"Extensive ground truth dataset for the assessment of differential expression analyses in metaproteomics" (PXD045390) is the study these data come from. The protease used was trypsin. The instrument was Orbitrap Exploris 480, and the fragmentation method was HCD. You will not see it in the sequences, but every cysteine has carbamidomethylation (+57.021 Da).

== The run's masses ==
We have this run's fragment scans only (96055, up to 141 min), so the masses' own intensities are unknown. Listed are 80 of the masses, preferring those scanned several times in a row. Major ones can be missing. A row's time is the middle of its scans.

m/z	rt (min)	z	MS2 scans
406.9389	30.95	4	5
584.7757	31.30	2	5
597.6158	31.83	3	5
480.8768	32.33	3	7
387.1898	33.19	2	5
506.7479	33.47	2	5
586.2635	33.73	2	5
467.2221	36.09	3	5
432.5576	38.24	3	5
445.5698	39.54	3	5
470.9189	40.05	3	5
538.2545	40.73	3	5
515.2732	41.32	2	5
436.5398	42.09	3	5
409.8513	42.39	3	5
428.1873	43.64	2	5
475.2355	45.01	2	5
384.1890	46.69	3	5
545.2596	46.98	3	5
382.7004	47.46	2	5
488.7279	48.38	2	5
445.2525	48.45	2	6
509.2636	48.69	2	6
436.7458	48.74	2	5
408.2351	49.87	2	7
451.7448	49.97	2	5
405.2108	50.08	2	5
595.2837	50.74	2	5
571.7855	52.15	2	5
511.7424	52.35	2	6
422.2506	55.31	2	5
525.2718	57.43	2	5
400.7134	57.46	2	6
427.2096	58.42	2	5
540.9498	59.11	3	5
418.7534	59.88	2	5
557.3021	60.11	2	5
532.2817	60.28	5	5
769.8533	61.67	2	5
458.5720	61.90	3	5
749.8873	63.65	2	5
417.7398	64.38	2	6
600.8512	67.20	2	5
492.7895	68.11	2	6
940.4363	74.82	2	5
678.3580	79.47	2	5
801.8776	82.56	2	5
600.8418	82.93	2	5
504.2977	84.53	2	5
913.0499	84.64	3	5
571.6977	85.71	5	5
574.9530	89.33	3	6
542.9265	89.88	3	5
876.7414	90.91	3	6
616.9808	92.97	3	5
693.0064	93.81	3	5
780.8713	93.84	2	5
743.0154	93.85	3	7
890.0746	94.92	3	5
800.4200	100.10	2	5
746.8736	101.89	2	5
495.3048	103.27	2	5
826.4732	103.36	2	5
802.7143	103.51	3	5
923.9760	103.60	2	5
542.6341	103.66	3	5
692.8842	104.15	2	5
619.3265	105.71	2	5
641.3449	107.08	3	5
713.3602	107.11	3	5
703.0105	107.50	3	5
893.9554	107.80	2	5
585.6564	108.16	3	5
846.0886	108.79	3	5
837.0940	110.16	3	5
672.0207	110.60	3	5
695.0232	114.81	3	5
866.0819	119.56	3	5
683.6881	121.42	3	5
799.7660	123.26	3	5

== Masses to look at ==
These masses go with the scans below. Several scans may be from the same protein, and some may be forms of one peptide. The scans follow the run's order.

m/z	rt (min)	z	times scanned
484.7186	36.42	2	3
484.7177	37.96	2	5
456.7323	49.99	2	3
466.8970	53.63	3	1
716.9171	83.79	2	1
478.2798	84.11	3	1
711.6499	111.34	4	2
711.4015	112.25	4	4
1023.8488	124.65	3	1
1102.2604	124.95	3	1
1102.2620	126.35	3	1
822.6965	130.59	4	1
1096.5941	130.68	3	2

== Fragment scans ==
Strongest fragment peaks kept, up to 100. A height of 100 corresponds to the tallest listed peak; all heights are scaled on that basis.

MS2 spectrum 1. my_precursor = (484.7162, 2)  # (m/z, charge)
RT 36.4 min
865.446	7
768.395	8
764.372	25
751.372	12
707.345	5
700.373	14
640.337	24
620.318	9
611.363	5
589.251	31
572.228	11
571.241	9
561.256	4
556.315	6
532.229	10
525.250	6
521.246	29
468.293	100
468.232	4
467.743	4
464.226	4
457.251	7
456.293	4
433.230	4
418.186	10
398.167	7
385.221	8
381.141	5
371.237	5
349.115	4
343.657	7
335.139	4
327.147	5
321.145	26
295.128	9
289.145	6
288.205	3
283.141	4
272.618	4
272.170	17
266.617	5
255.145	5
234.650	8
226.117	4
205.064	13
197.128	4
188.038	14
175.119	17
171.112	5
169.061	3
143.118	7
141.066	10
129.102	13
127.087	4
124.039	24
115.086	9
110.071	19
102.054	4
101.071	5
Rank 1: GM(ox)GSVGAM(ox)AR, firm, 99%
From: Inosine-5'-monophosphate dehydrogenase (guaB, Q1ML11, Rhizobium johnstonii)
Identified fragments: 175.119 y1, 464.226 y4, 521.246 y5, 620.318 y6, 707.345 y7, 764.372 y8, 205.064 b2, 349.115 b4, 457.251 y5-CH4SO, 556.315 y6-CH4SO, 700.373 y8-CH4SO, 141.066 b2-CH4SO
Probable second peptide in the scan: RNM(ox)NGPQGDPVPR, 3+, precursor 485.24. Ions: 272.170 y2, 371.237 y3, 418.186 b3, 468.293 y4, 532.229 b4, 589.251 b5, 640.337 y6, 768.395 y7, 865.446 y8

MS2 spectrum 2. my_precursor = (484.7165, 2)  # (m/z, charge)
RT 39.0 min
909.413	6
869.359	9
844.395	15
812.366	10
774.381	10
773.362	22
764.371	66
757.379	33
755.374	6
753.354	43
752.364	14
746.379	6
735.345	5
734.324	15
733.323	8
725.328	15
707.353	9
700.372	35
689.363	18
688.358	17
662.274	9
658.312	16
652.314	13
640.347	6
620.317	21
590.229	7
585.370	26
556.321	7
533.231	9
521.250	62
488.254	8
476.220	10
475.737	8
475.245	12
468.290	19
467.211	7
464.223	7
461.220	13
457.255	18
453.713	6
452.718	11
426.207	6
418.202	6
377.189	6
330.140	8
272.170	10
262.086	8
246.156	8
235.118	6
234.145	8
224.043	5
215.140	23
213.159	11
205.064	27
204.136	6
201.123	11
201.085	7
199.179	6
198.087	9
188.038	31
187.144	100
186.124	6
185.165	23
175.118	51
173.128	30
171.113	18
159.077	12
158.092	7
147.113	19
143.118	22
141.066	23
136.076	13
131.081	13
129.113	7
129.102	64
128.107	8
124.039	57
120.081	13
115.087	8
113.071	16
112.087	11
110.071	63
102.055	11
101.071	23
Same precursor as scan 1, but 3 min later. The peaks in common include that scan's b2, y1, y4, y5, y6, y7 and y8.
Rank 1: GM(ox)GSVGAM(ox)AR, firm, 99%
From: Inosine-5'-monophosphate dehydrogenase (guaB, Q1ML11, Rhizobium johnstonii)
Identified fragments: 175.118 y1, 246.156 y2, 464.223 y4, 521.250 y5, 620.317 y6, 707.353 y7, 764.371 y8, 205.064 b2, 262.086 b3, 158.092 y1-NH3, 457.255 y5-CH4SO, 556.321 y6-CH4SO, 700.372 y8-CH4SO, 141.066 b2-CH4SO, 198.087 b3-CH4SO, 452.718 prec-CH4SO++, 112.087 Imm-R-NH3, 129.113 Imm-R

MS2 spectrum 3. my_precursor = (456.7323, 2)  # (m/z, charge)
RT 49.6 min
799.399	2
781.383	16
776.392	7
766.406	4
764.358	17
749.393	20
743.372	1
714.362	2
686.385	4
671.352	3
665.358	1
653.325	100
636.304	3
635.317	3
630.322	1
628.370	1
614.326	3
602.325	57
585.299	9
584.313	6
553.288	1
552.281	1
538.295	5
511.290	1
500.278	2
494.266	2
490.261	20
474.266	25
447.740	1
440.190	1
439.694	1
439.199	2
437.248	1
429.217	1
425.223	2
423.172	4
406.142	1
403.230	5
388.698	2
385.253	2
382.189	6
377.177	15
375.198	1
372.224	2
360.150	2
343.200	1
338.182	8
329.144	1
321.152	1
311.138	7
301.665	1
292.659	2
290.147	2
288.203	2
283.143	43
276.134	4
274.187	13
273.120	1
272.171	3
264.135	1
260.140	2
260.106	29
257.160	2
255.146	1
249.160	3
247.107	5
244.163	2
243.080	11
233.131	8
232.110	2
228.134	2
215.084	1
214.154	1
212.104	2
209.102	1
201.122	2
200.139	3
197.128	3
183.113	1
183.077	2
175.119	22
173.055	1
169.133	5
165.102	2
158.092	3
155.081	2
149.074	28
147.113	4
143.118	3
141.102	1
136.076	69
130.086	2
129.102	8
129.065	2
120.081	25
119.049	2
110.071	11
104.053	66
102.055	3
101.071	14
Rank 1: YFQAEVR, firm, 99%
From: Inosine-5'-monophosphate dehydrogenase (guaB, Q1ML11, Rhizobium johnstonii)
Identified fragments: 175.119 y1, 274.187 y2, 403.230 y3, 474.266 y4, 602.325 y5, 301.665 y5++, 749.393 y6, 375.198 y6++, 311.138 b2, 439.199 b3, 158.092 y1-NH3, 257.160 y2-NH3, 584.313 y5-H2O, 585.299 y5-NH3, 292.659 y5-H2O++, 283.143 a2, 329.144 int(QAE), 101.071 Imm-Q, 102.055 Imm-E, 120.081 Imm-F, 136.076 Imm-Y
Probable second peptide in the scan: MQYLSDR, 2+, precursor 456.72. Ions: 260.106 b2, 290.147 y2, 377.177 y3, 423.172 b3, 490.261 y4, 653.325 y5, 781.383 y6

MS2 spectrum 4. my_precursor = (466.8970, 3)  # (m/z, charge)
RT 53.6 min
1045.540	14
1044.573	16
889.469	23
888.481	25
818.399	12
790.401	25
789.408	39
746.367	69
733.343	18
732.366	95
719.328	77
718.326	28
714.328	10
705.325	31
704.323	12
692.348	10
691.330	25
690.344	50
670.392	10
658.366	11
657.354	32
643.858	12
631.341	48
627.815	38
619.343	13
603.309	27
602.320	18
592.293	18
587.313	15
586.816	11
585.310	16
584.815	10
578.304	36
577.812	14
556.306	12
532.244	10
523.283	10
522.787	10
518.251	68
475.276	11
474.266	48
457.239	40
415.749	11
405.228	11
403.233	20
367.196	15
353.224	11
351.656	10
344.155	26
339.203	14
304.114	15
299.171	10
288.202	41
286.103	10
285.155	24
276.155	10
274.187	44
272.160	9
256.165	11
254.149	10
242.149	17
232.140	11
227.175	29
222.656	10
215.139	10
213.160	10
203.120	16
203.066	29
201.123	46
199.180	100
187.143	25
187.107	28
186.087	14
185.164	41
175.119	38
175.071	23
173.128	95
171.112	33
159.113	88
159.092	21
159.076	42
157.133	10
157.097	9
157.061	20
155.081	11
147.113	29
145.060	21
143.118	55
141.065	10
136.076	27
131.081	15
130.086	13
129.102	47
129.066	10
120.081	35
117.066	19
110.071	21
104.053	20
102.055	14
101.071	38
Relative to scan 3, the neutral mass is about 486.22 Da heavier. The peaks in common include scan 3's y1, y2, y3, y4 and y5.
Rank 1: GSADRYFQAEVR, firm, 99%
From: Inosine-5'-monophosphate dehydrogenase (guaB, Q1ML11, Rhizobium johnstonii)
Identified fragments: 175.119 y1, 274.187 y2, 403.233 y3, 474.266 y4, 602.320 y5, 592.293 y9++, 627.815 y10++, 145.060 b2, 457.239 y4-NH3, 732.366 y6-NH3, 117.066 a2, 101.071 Imm-Q, 102.055 Imm-E, 120.081 Imm-F, 136.076 Imm-Y
Probable second peptide in the scan: ILQGVVVGDKNEK, 3+, precursor 466.94. Ions: 147.113 y1, 227.175 b2, 276.155 y2, 690.344 y6, 789.408 y7, 888.481 y8, 1044.573 y10

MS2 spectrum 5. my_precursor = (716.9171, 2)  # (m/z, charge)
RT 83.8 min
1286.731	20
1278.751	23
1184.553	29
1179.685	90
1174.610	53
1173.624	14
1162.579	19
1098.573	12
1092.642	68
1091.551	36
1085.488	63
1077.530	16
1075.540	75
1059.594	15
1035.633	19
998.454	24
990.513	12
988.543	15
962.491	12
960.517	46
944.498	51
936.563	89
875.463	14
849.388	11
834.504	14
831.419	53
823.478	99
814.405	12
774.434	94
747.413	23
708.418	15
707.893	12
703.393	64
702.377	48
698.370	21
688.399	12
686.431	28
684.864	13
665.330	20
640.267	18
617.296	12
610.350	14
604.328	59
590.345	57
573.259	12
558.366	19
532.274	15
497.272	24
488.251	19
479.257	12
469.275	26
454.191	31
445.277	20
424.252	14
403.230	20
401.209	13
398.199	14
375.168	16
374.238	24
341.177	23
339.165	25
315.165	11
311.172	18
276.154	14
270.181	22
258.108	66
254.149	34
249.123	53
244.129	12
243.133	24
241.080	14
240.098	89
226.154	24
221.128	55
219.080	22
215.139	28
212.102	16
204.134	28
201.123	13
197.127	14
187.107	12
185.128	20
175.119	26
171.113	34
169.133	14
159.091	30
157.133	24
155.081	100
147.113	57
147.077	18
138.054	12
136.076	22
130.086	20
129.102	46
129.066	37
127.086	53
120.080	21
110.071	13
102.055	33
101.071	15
Rank 1: GPVSGVIHQLAGGLK, firm, 99%
From: Inosine-5'-monophosphate dehydrogenase (guaB, Q1ML11, Rhizobium johnstonii)
Identified fragments: 147.113 y1, 374.238 y4, 445.277 y5, 558.366 y6, 686.431 y7, 823.478 y8, 936.563 y9, 1035.633 y10, 1092.642 y11, 1179.685 y12, 590.345 y12++, 1278.751 y13, 688.399 y14++, 155.081 b2, 254.149 b3, 341.177 b4, 398.199 b5, 497.272 b6, 610.350 b7, 747.413 b8, 875.463 b9, 988.543 b10, 1059.594 b11, 1173.624 b13, 1286.731 b14, 129.102 y1-H2O, 130.086 y1-NH3, 479.257 b6-H2O, 127.086 a2, 226.154 a3, 469.275 a6, 244.129 int(VSG), 101.071 Imm-Q, 110.071 Imm-H
Probable second peptide in the scan: IGVAM(ox)IEGLEAQGK, 2+, precursor 716.38. Ions: 171.113 b2, 204.134 y2, 270.181 b3, 403.230 y4, 488.251 b5, 532.274 y5, 702.377 y7, 831.419 y8, 944.498 y9, 1162.579 y11

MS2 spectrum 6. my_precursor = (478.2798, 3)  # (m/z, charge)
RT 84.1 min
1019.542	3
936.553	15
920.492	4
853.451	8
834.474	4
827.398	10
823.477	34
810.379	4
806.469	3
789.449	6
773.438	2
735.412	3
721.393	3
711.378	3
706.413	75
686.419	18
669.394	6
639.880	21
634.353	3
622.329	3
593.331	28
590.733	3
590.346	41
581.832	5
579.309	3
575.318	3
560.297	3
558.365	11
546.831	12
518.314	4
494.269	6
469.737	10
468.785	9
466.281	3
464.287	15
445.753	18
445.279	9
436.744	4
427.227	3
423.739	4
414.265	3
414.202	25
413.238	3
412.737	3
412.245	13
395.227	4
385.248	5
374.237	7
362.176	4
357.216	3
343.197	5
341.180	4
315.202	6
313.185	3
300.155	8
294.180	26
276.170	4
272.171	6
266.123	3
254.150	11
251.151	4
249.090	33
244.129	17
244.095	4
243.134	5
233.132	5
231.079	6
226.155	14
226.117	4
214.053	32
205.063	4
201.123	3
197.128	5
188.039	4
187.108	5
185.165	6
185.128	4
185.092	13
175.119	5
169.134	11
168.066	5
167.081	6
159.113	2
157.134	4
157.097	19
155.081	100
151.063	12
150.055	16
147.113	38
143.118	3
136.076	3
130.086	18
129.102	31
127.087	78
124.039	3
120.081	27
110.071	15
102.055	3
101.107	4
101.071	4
The same neutral mass as scan 5, in a different charge state and at about the same time. Recurring here: that scan's y1, y4, y5, y6, y7, y8, y9 and y12++.
Rank 1: GPVSGVIHQLAGGLK, firm, 99%
From: Inosine-5'-monophosphate dehydrogenase (guaB, Q1ML11, Rhizobium johnstonii)
Identified fragments: 147.113 y1, 159.113 y3++, 374.237 y4, 445.279 y5, 558.365 y6, 686.419 y7, 823.477 y8, 412.245 y8++, 936.553 y9, 468.785 y9++, 518.314 y10++, 546.831 y11++, 590.346 y12++, 639.880 y13++, 155.081 b2, 254.150 b3, 341.180 b4, 129.102 y1-H2O, 130.086 y1-NH3, 357.216 y4-NH3, 669.394 y7-NH3, 581.832 y12-NH3++, 127.087 a2, 226.155 a3, 313.185 a4, 157.097 int(GV), 157.134 int(LA-CO), 169.134 int(PV-CO), 185.128 int(LA), 187.108 int(VS), 197.128 int(PV), 226.117 int(VSG-H2O), 244.129 int(VSG), 251.151 int(IH), 266.123 int(HQ), 343.197 int(VSGV), 101.071 Imm-Q, 101.107 Imm-K, 110.071 Imm-H
Probable second peptide in the scan: TM(ox)IEGIFK, 2+, precursor 477.75. Ions: 249.090 b2, 294.180 y2, 362.176 b3, 464.287 y4, 593.331 y5, 706.413 y6, 853.451 y7

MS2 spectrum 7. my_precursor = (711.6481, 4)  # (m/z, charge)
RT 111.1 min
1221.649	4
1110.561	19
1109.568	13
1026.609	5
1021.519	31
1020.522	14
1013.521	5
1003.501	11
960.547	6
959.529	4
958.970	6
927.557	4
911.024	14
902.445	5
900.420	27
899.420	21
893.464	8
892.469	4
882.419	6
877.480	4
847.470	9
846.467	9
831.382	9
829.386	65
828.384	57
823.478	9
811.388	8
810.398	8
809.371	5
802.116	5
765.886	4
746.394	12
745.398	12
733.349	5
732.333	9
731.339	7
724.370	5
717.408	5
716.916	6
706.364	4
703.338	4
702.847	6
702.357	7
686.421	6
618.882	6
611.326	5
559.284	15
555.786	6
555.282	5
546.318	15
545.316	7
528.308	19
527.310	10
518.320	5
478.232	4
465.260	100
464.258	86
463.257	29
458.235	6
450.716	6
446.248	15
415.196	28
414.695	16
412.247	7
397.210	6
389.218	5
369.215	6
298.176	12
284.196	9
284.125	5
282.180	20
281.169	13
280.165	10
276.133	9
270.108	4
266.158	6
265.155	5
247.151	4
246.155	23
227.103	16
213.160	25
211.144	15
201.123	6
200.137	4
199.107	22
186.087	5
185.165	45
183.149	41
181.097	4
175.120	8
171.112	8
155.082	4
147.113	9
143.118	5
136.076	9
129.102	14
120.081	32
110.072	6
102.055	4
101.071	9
Rank 1: LVPEGIEGQVPYKGPVSGVIHQLAGGLK via the M+1 peak, tentative, 45%; else LVPEGIEGQ(deam)VPYKGPVSGVIHQLAGGLK, speculative, 25%
A deamidated peptide is hard to tell from a heavier isotope of the unmodified one.
From: Inosine-5'-monophosphate dehydrogenase (guaB, Q1ML11, Rhizobium johnstonii), if the peptide is right
Identified fragments under the best match: 147.113 y1, 686.421 y7, 823.478 y8, 412.247 y8++, 518.320 y10++, 716.916 y15++, 911.024 y18++, 960.547 y19++, 802.116 y24+++, 877.480 y26+++, 213.160 b2, 129.102 y1-H2O, 185.165 a2, 101.071 Imm-Q, 102.055 Imm-E, 110.072 Imm-H, 136.076 Imm-Y

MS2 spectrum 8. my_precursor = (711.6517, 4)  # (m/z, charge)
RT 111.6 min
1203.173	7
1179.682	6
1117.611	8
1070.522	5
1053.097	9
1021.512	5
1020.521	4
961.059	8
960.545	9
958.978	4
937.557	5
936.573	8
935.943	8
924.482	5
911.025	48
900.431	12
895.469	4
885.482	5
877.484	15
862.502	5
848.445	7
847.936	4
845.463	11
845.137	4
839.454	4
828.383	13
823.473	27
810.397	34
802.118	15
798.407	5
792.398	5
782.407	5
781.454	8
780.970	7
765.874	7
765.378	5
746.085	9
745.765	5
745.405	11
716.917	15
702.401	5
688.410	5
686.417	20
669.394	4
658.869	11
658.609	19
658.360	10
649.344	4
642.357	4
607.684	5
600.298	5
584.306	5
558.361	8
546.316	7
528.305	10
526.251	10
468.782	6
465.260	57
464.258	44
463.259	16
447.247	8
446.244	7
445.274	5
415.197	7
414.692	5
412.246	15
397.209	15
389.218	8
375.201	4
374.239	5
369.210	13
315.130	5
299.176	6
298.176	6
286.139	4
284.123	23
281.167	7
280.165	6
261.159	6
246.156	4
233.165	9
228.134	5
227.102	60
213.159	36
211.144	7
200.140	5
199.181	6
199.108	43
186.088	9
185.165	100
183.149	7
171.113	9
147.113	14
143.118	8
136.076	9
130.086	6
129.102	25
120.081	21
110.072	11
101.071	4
Rank 1: LVPEGIEGQVPYKGPVSGVIHQLAGGLK via the M+1 peak, good, 95%
From: Inosine-5'-monophosphate dehydrogenase (guaB, Q1ML11, Rhizobium johnstonii)
Identified fragments: 147.113 y1, 374.239 y4, 445.274 y5, 558.361 y6, 686.417 y7, 823.473 y8, 412.246 y8++, 936.573 y9, 468.782 y9++, 1179.682 y12, 688.410 y14++, 716.917 y15++, 780.970 y16++, 862.502 y17++, 911.025 y18++, 607.684 y18+++, 960.545 y19++, 1053.097 y21++, 702.401 y21+++, 1117.611 y22++, 745.405 y22+++, 802.118 y24+++, 845.137 y25+++, 877.484 y26+++, 658.360 y26++++, 213.159 b2, 129.102 y1-H2O, 130.086 y1-NH3, 669.394 y7-NH3, 895.469 b18-H2O++, 185.165 a2, 186.088 int(AGG), 228.134 int(GGL), 284.123 int(PEG), 315.130 int(EGQ), 389.218 int(PYK), 397.209 int(PEGI), 526.251 int(PEGIE), 642.357 int(PYKGPV), 101.071 Imm-Q, 110.072 Imm-H, 136.076 Imm-Y, 658.609 y26++++ isotope

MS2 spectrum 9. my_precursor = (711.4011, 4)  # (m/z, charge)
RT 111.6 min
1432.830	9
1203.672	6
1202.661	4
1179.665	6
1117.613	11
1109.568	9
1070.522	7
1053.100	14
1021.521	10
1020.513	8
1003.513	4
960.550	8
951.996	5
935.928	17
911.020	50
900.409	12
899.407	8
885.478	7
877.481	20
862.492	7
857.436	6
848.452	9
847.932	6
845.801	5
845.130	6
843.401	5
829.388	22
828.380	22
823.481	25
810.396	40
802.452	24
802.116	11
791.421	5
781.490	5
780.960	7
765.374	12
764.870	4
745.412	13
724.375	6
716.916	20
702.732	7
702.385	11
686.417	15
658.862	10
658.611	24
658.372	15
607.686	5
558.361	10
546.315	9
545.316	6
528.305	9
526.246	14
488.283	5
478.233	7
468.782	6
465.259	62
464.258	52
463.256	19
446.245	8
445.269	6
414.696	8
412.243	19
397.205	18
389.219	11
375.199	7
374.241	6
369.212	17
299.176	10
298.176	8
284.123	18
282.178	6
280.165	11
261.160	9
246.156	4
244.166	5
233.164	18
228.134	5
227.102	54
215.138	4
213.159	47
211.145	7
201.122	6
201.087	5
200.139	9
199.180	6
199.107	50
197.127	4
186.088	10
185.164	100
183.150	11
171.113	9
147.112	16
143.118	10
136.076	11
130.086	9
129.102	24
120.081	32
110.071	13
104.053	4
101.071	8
Compared with scan 5, the neutral mass is about 1409.76 Da heavier. The peaks in common include that scan's y1, y4, y5, y6, y7, y8 and y12.
Rank 1: LVPEGIEGQVPYKGPVSGVIHQLAGGLK, good, 85%; else LVPEGIEGQVPYKGPVSAVVHQLAGGLK, speculative, 10%
The fragments do not clearly separate these candidates.
From: Inosine-5'-monophosphate dehydrogenase (guaB, Q1ML11, Rhizobium johnstonii)
Identified fragments under the best match: 147.112 y1, 374.241 y4, 445.269 y5, 558.361 y6, 686.417 y7, 823.481 y8, 412.243 y8++, 468.782 y9++, 1179.665 y12, 1432.830 y15, 716.916 y15++, 780.960 y16++, 862.492 y17++, 911.020 y18++, 607.686 y18+++, 960.550 y19++, 1053.100 y21++, 1117.613 y22++, 745.412 y22+++, 1202.661 y24++, 802.116 y24+++, 845.130 y25+++, 877.481 y26+++, 213.159 b2, 129.102 y1-H2O, 130.086 y1-NH3, 185.164 a2, 186.088 int(AGG), 228.134 int(GGL), 284.123 int(PEG), 389.219 int(PYK), 397.205 int(PEGI), 488.283 int(VPYK), 526.246 int(PEGIE), 101.071 Imm-Q, 110.071 Imm-H, 136.076 Imm-Y, 802.452 y24+++ isotope

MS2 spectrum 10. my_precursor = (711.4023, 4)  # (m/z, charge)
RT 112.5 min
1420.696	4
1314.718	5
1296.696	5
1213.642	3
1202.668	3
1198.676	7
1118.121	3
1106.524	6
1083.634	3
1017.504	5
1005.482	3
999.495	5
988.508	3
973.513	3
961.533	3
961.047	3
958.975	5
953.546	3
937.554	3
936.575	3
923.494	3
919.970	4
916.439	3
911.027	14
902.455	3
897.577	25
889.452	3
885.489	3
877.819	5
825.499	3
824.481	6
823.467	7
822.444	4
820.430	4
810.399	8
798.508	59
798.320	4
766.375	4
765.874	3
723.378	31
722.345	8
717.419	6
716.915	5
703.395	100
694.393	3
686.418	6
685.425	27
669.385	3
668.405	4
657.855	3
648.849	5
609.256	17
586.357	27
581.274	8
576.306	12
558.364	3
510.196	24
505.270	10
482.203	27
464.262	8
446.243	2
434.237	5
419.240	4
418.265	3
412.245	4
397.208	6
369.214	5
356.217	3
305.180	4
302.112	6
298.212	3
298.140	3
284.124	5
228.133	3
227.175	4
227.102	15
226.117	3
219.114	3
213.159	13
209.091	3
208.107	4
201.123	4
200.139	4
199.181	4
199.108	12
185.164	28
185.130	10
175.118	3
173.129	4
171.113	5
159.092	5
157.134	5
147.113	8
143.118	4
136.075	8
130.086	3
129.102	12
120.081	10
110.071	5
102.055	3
Same precursor as scan 9. Shared peaks include scan 9's y1, y6, y7, y8, y8++, y15++, y18++ and y24++.
Rank 1: LVPEGIEGQVPYKGPVSGVIHQLAGGLK, fair, 75%; else LVPEGIEGQVPYKGPVSAVVHQLAGGLK, speculative, 15%
The fragments do not clearly separate these candidates.
From: Inosine-5'-monophosphate dehydrogenase (guaB, Q1ML11, Rhizobium johnstonii), if the peptide is right
Identified fragments under the best match: 147.113 y1, 558.364 y6, 686.418 y7, 823.467 y8, 412.245 y8++, 936.575 y9, 716.915 y15++, 911.027 y18++, 1202.668 y24++, 213.159 b2, 923.494 b9, 129.102 y1-H2O, 130.086 y1-NH3, 669.385 y7-NH3, 185.164 a2, 102.055 Imm-E, 110.071 Imm-H, 136.075 Imm-Y, 717.419 y15++ isotope

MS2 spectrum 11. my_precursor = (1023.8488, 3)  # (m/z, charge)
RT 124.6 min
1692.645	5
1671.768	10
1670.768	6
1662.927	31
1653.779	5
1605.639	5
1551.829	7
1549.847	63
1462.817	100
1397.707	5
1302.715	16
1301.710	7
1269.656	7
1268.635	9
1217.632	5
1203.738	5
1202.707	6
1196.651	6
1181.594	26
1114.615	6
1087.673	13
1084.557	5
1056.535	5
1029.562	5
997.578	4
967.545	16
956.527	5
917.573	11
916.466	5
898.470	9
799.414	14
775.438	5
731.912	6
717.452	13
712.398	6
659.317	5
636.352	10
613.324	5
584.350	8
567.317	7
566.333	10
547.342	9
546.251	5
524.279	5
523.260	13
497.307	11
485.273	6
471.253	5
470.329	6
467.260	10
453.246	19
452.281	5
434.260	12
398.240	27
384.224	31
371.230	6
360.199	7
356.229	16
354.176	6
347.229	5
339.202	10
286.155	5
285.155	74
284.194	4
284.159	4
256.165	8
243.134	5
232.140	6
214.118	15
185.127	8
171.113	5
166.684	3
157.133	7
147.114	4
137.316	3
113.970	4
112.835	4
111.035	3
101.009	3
Rank 1: AIAAGASAVMIGSLLAGTDESPGEVYLYQGR via the M+2 peak, good, 95%
From: Inosine-5'-monophosphate dehydrogenase (guaB, Q1ML11, Rhizobium johnstonii)
Identified fragments: 232.140 y2, 360.199 y3, 523.260 y4, 636.352 y5, 799.414 y6, 898.470 y7, 1084.557 y9, 1181.594 y10, 1268.635 y11, 1670.768 y15, 1056.535 y20++, 185.127 b2, 256.165 b3, 384.224 b5, 613.324 b8, 712.398 b9, 956.527 b11, 1397.707 y28-H2O++, 524.279 b7-H2O, 157.133 a2, 356.229 a5, 371.230 int(IGSL), 546.251 int(PGEVY), 1671.768 y15 isotope

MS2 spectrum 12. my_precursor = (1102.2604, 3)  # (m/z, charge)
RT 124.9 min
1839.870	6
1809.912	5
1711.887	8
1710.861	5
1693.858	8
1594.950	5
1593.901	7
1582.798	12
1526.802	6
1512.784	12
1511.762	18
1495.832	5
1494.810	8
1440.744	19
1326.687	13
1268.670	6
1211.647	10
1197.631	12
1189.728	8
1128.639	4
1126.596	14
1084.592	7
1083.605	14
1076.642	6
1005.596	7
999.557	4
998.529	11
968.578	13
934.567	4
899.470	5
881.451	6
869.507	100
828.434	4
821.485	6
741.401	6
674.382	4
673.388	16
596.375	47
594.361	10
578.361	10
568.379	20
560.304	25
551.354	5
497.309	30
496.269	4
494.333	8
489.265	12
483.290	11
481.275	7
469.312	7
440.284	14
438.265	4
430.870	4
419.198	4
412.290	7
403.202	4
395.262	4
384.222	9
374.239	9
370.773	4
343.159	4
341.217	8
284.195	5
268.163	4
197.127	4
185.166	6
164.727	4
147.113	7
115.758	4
Rank 1: IVAGVGVPQLAAIM(ox)SAVQAANDQDVPVIADGGIK via the M+1 peak, firm, 99%
From: Inosine-5'-monophosphate dehydrogenase (guaB, Q1ML11, Rhizobium johnstonii)
Identified fragments: 147.113 y1, 374.239 y4, 489.265 y5, 560.304 y6, 673.388 y7, 869.507 y9, 968.578 y10, 1083.605 y11, 1211.647 y12, 1326.687 y13, 1440.744 y14, 1511.762 y15, 1582.798 y16, 1710.861 y17, 1809.912 y18, 284.195 b3, 341.217 b4, 440.284 b5, 497.309 b6, 596.375 b7, 821.485 b9, 934.567 b10, 1005.596 b11, 1076.642 b12, 1189.728 b13, 1494.810 b16, 1593.901 b17, 1693.858 y17-NH3, 578.361 b7-H2O, 185.166 a2, 412.290 a5, 469.312 a6, 568.379 a7, 197.127 int(VP), 343.159 int(QDV), 384.222 int(QLAA), 403.202 int(AAIM(ox)), 419.198 int(AIM(ox)S), 481.275 int(PQLAA), 594.361 int(PQLAAI)

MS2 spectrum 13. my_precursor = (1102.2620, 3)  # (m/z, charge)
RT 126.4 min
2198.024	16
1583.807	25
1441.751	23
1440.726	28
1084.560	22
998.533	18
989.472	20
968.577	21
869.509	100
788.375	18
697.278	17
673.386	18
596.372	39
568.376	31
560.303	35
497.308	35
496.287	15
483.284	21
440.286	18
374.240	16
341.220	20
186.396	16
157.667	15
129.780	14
Rank 1: IVAGVGVPQLAAIM(ox)SAVQAANDQDVPVIADGGIK via the M+1 peak, good, 85%
From: Inosine-5'-monophosphate dehydrogenase (guaB, Q1ML11, Rhizobium johnstonii)
Identified fragments: 374.240 y4, 560.303 y6, 673.386 y7, 869.509 y9, 968.577 y10, 1440.726 y14, 341.220 b4, 440.286 b5, 497.308 b6, 596.372 b7

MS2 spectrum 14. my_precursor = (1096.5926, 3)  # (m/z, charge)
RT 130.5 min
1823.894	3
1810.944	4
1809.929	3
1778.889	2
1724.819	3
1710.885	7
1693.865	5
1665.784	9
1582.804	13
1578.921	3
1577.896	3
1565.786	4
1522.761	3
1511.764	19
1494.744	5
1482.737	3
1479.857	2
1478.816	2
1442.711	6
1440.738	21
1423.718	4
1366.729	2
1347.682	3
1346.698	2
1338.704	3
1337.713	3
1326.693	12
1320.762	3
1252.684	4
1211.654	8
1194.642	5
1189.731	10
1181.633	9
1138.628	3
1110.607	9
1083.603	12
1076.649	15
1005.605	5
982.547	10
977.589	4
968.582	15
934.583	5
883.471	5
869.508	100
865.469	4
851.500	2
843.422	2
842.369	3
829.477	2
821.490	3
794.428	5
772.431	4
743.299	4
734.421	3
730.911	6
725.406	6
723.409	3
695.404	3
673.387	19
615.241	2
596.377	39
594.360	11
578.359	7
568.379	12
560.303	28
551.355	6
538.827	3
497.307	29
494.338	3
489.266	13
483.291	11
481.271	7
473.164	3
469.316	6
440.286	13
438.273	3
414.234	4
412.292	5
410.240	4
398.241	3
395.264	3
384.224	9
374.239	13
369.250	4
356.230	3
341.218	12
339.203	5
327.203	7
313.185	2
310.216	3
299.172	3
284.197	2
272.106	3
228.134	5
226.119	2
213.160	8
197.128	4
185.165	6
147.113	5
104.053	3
Rank 1: IVAGVGVPQLAAIMSAVQAANDQDVPVIADGGIK, firm, 99%
From: Inosine-5'-monophosphate dehydrogenase (guaB, Q1ML11, Rhizobium johnstonii)
Identified fragments: 147.113 y1, 374.239 y4, 489.266 y5, 560.303 y6, 673.387 y7, 869.508 y9, 968.582 y10, 1083.603 y11, 1211.654 y12, 1326.693 y13, 1440.738 y14, 1511.764 y15, 1582.804 y16, 1710.885 y17, 1809.929 y18, 1346.698 y27++, 213.160 b2, 284.197 b3, 341.218 b4, 440.286 b5, 497.307 b6, 596.377 b7, 821.490 b9, 934.583 b10, 1005.605 b11, 1076.649 b12, 1189.731 b13, 1320.762 b14, 1478.816 b16, 1577.896 b17, 356.230 y4-H2O, 851.500 y9-H2O, 1194.642 y12-NH3, 1423.718 y14-NH3, 1494.744 y15-NH3, 1565.786 y16-NH3, 1337.713 y27-H2O++, 578.359 b7-H2O, 185.165 a2, 412.292 a5, 469.316 a6, 568.379 a7, 197.128 int(VP), 226.119 int(PQ), 228.134 int(VQ), 299.172 int(AVQ), 313.185 int(QLA), 327.203 int(VAGV), 339.203 int(PQL), 369.250 int(LAAI), 384.224 int(QLAA), 410.240 int(PQLA), 438.273 int(VPQL), 473.164 int(NDQD), 594.360 int(PQLAAI), 104.053 Imm-M, 1810.944 y18 isotope

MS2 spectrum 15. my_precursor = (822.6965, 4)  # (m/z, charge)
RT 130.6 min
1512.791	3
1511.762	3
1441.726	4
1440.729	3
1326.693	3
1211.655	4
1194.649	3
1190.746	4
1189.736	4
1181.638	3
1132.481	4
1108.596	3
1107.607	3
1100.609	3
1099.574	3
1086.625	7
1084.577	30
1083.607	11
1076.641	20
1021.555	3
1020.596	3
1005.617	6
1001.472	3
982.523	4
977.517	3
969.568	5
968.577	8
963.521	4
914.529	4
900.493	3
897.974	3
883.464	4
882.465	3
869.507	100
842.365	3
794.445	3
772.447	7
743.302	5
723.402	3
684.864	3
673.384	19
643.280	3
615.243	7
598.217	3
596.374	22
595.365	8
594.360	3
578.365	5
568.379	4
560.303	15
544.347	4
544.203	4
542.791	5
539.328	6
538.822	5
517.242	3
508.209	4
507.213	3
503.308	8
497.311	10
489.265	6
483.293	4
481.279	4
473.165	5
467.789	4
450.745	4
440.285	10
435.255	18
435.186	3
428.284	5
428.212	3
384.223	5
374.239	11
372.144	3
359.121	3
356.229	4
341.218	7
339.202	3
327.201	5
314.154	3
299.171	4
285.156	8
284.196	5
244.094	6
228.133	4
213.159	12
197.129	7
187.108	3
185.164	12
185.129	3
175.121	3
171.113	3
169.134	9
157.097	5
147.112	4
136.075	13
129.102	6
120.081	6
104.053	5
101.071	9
Same neutral mass as scan 14, at another charge and at about the same time. The peaks in common include scan 14's y7, y9, y10, y11, y12, y13, y14 and y15.
Rank 1: IVAGVGVPQLAAIMSAVQAANDQDVPVIADGGIK, firm, 99%
From: Inosine-5'-monophosphate dehydrogenase (guaB, Q1ML11, Rhizobium johnstonii)
Identified fragments: 147.112 y1, 374.239 y4, 489.265 y5, 560.303 y6, 673.384 y7, 772.447 y8, 869.507 y9, 435.255 y9++, 968.577 y10, 1083.607 y11, 1211.655 y12, 1326.693 y13, 1440.729 y14, 1511.762 y15, 213.159 b2, 284.196 b3, 341.218 b4, 440.285 b5, 497.311 b6, 596.374 b7, 1005.617 b11, 1076.641 b12, 1189.736 b13, 129.102 y1-H2O, 356.229 y4-H2O, 578.365 b7-H2O, 185.164 a2, 568.379 a7, 169.134 int(VP-CO), 171.113 int(VA), 185.129 int(LA), 197.129 int(VP), 228.133 int(VQ), 244.094 int(DQ), 299.171 int(AVQ), 327.201 int(VAGV), 339.202 int(PQL), 359.121 int(DQD), 384.223 int(QLAA), 481.279 int(PQLAA), 594.360 int(PQLAAI), 101.071 Imm-Q, 104.053 Imm-M, 1190.746 b13 isotope, 1441.726 y14 isotope
Probable second peptide in the scan: GVQPLLDAVVDYLPSPM(ox)DIPAIK, 3+, precursor 823.11. Ions: 157.097 b2, 285.156 b3, 428.284 y4, 723.402 b7, 1107.607 b11

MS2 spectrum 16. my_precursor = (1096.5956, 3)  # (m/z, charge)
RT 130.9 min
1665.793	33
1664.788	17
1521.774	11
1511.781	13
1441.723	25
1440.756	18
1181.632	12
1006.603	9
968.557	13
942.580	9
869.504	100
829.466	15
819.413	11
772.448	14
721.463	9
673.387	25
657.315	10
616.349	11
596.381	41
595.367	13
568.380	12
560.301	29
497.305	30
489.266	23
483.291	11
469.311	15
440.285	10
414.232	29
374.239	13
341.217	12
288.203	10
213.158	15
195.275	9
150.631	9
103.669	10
Same neutral mass as scan 15, in a different charge state and at about the same time. Recurring here: that scan's b7, y4, y5, y6, y7, y8, y9 and y15.
Rank 1: IVAGVGVPQLAAIMSAVQAANDQDVPVIADGGIK, good, 90%
From: Inosine-5'-monophosphate dehydrogenase (guaB, Q1ML11, Rhizobium johnstonii)
Identified fragments: 374.239 y4, 489.266 y5, 560.301 y6, 673.387 y7, 772.448 y8, 869.504 y9, 1511.781 y15, 213.158 b2, 341.217 b4, 440.285 b5, 497.305 b6, 596.381 b7, 469.311 a6, 568.380 a7

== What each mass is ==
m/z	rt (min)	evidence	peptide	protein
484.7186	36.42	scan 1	GM(ox)GSVGAM(ox)AR	guaB
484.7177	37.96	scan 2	GM(ox)GSVGAM(ox)AR	guaB
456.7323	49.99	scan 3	YFQAEVR	guaB
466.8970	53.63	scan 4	GSADRYFQAEVR	guaB
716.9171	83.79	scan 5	GPVSGVIHQLAGGLK	guaB
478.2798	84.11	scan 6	GPVSGVIHQLAGGLK	guaB
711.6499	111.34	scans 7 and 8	LVPEGIEGQVPYKGPVSGVIHQLAGGLK via the M+1 peak	guaB
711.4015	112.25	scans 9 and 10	LVPEGIEGQVPYKGPVSGVIHQLAGGLK	guaB
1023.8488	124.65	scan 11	AIAAGASAVMIGSLLAGTDESPGEVYLYQGR via the M+2 peak	guaB
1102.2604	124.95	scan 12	IVAGVGVPQLAAIM(ox)SAVQAANDQDVPVIADGGIK via the M+1 peak	guaB
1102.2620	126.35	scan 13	IVAGVGVPQLAAIM(ox)SAVQAANDQDVPVIADGGIK via the M+1 peak	guaB
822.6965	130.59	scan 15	IVAGVGVPQLAAIMSAVQAANDQDVPVIADGGIK	guaB
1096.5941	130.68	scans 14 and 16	IVAGVGVPQLAAIMSAVQAANDQDVPVIADGGIK	guaB

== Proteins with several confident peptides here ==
- Scans 1, 2, 3, 4, 5, 6, 8, 9, 11, 12, 13, 14, 15 and 16: 7 peptides of Inosine-5'-monophosphate dehydrogenase (guaB, Q1ML11, Rhizobium johnstonii). These scans cover residues 313-346, 354-384, 391-412 and 417-444 of its 494 residues. Scans 7 and 10 may belong here too.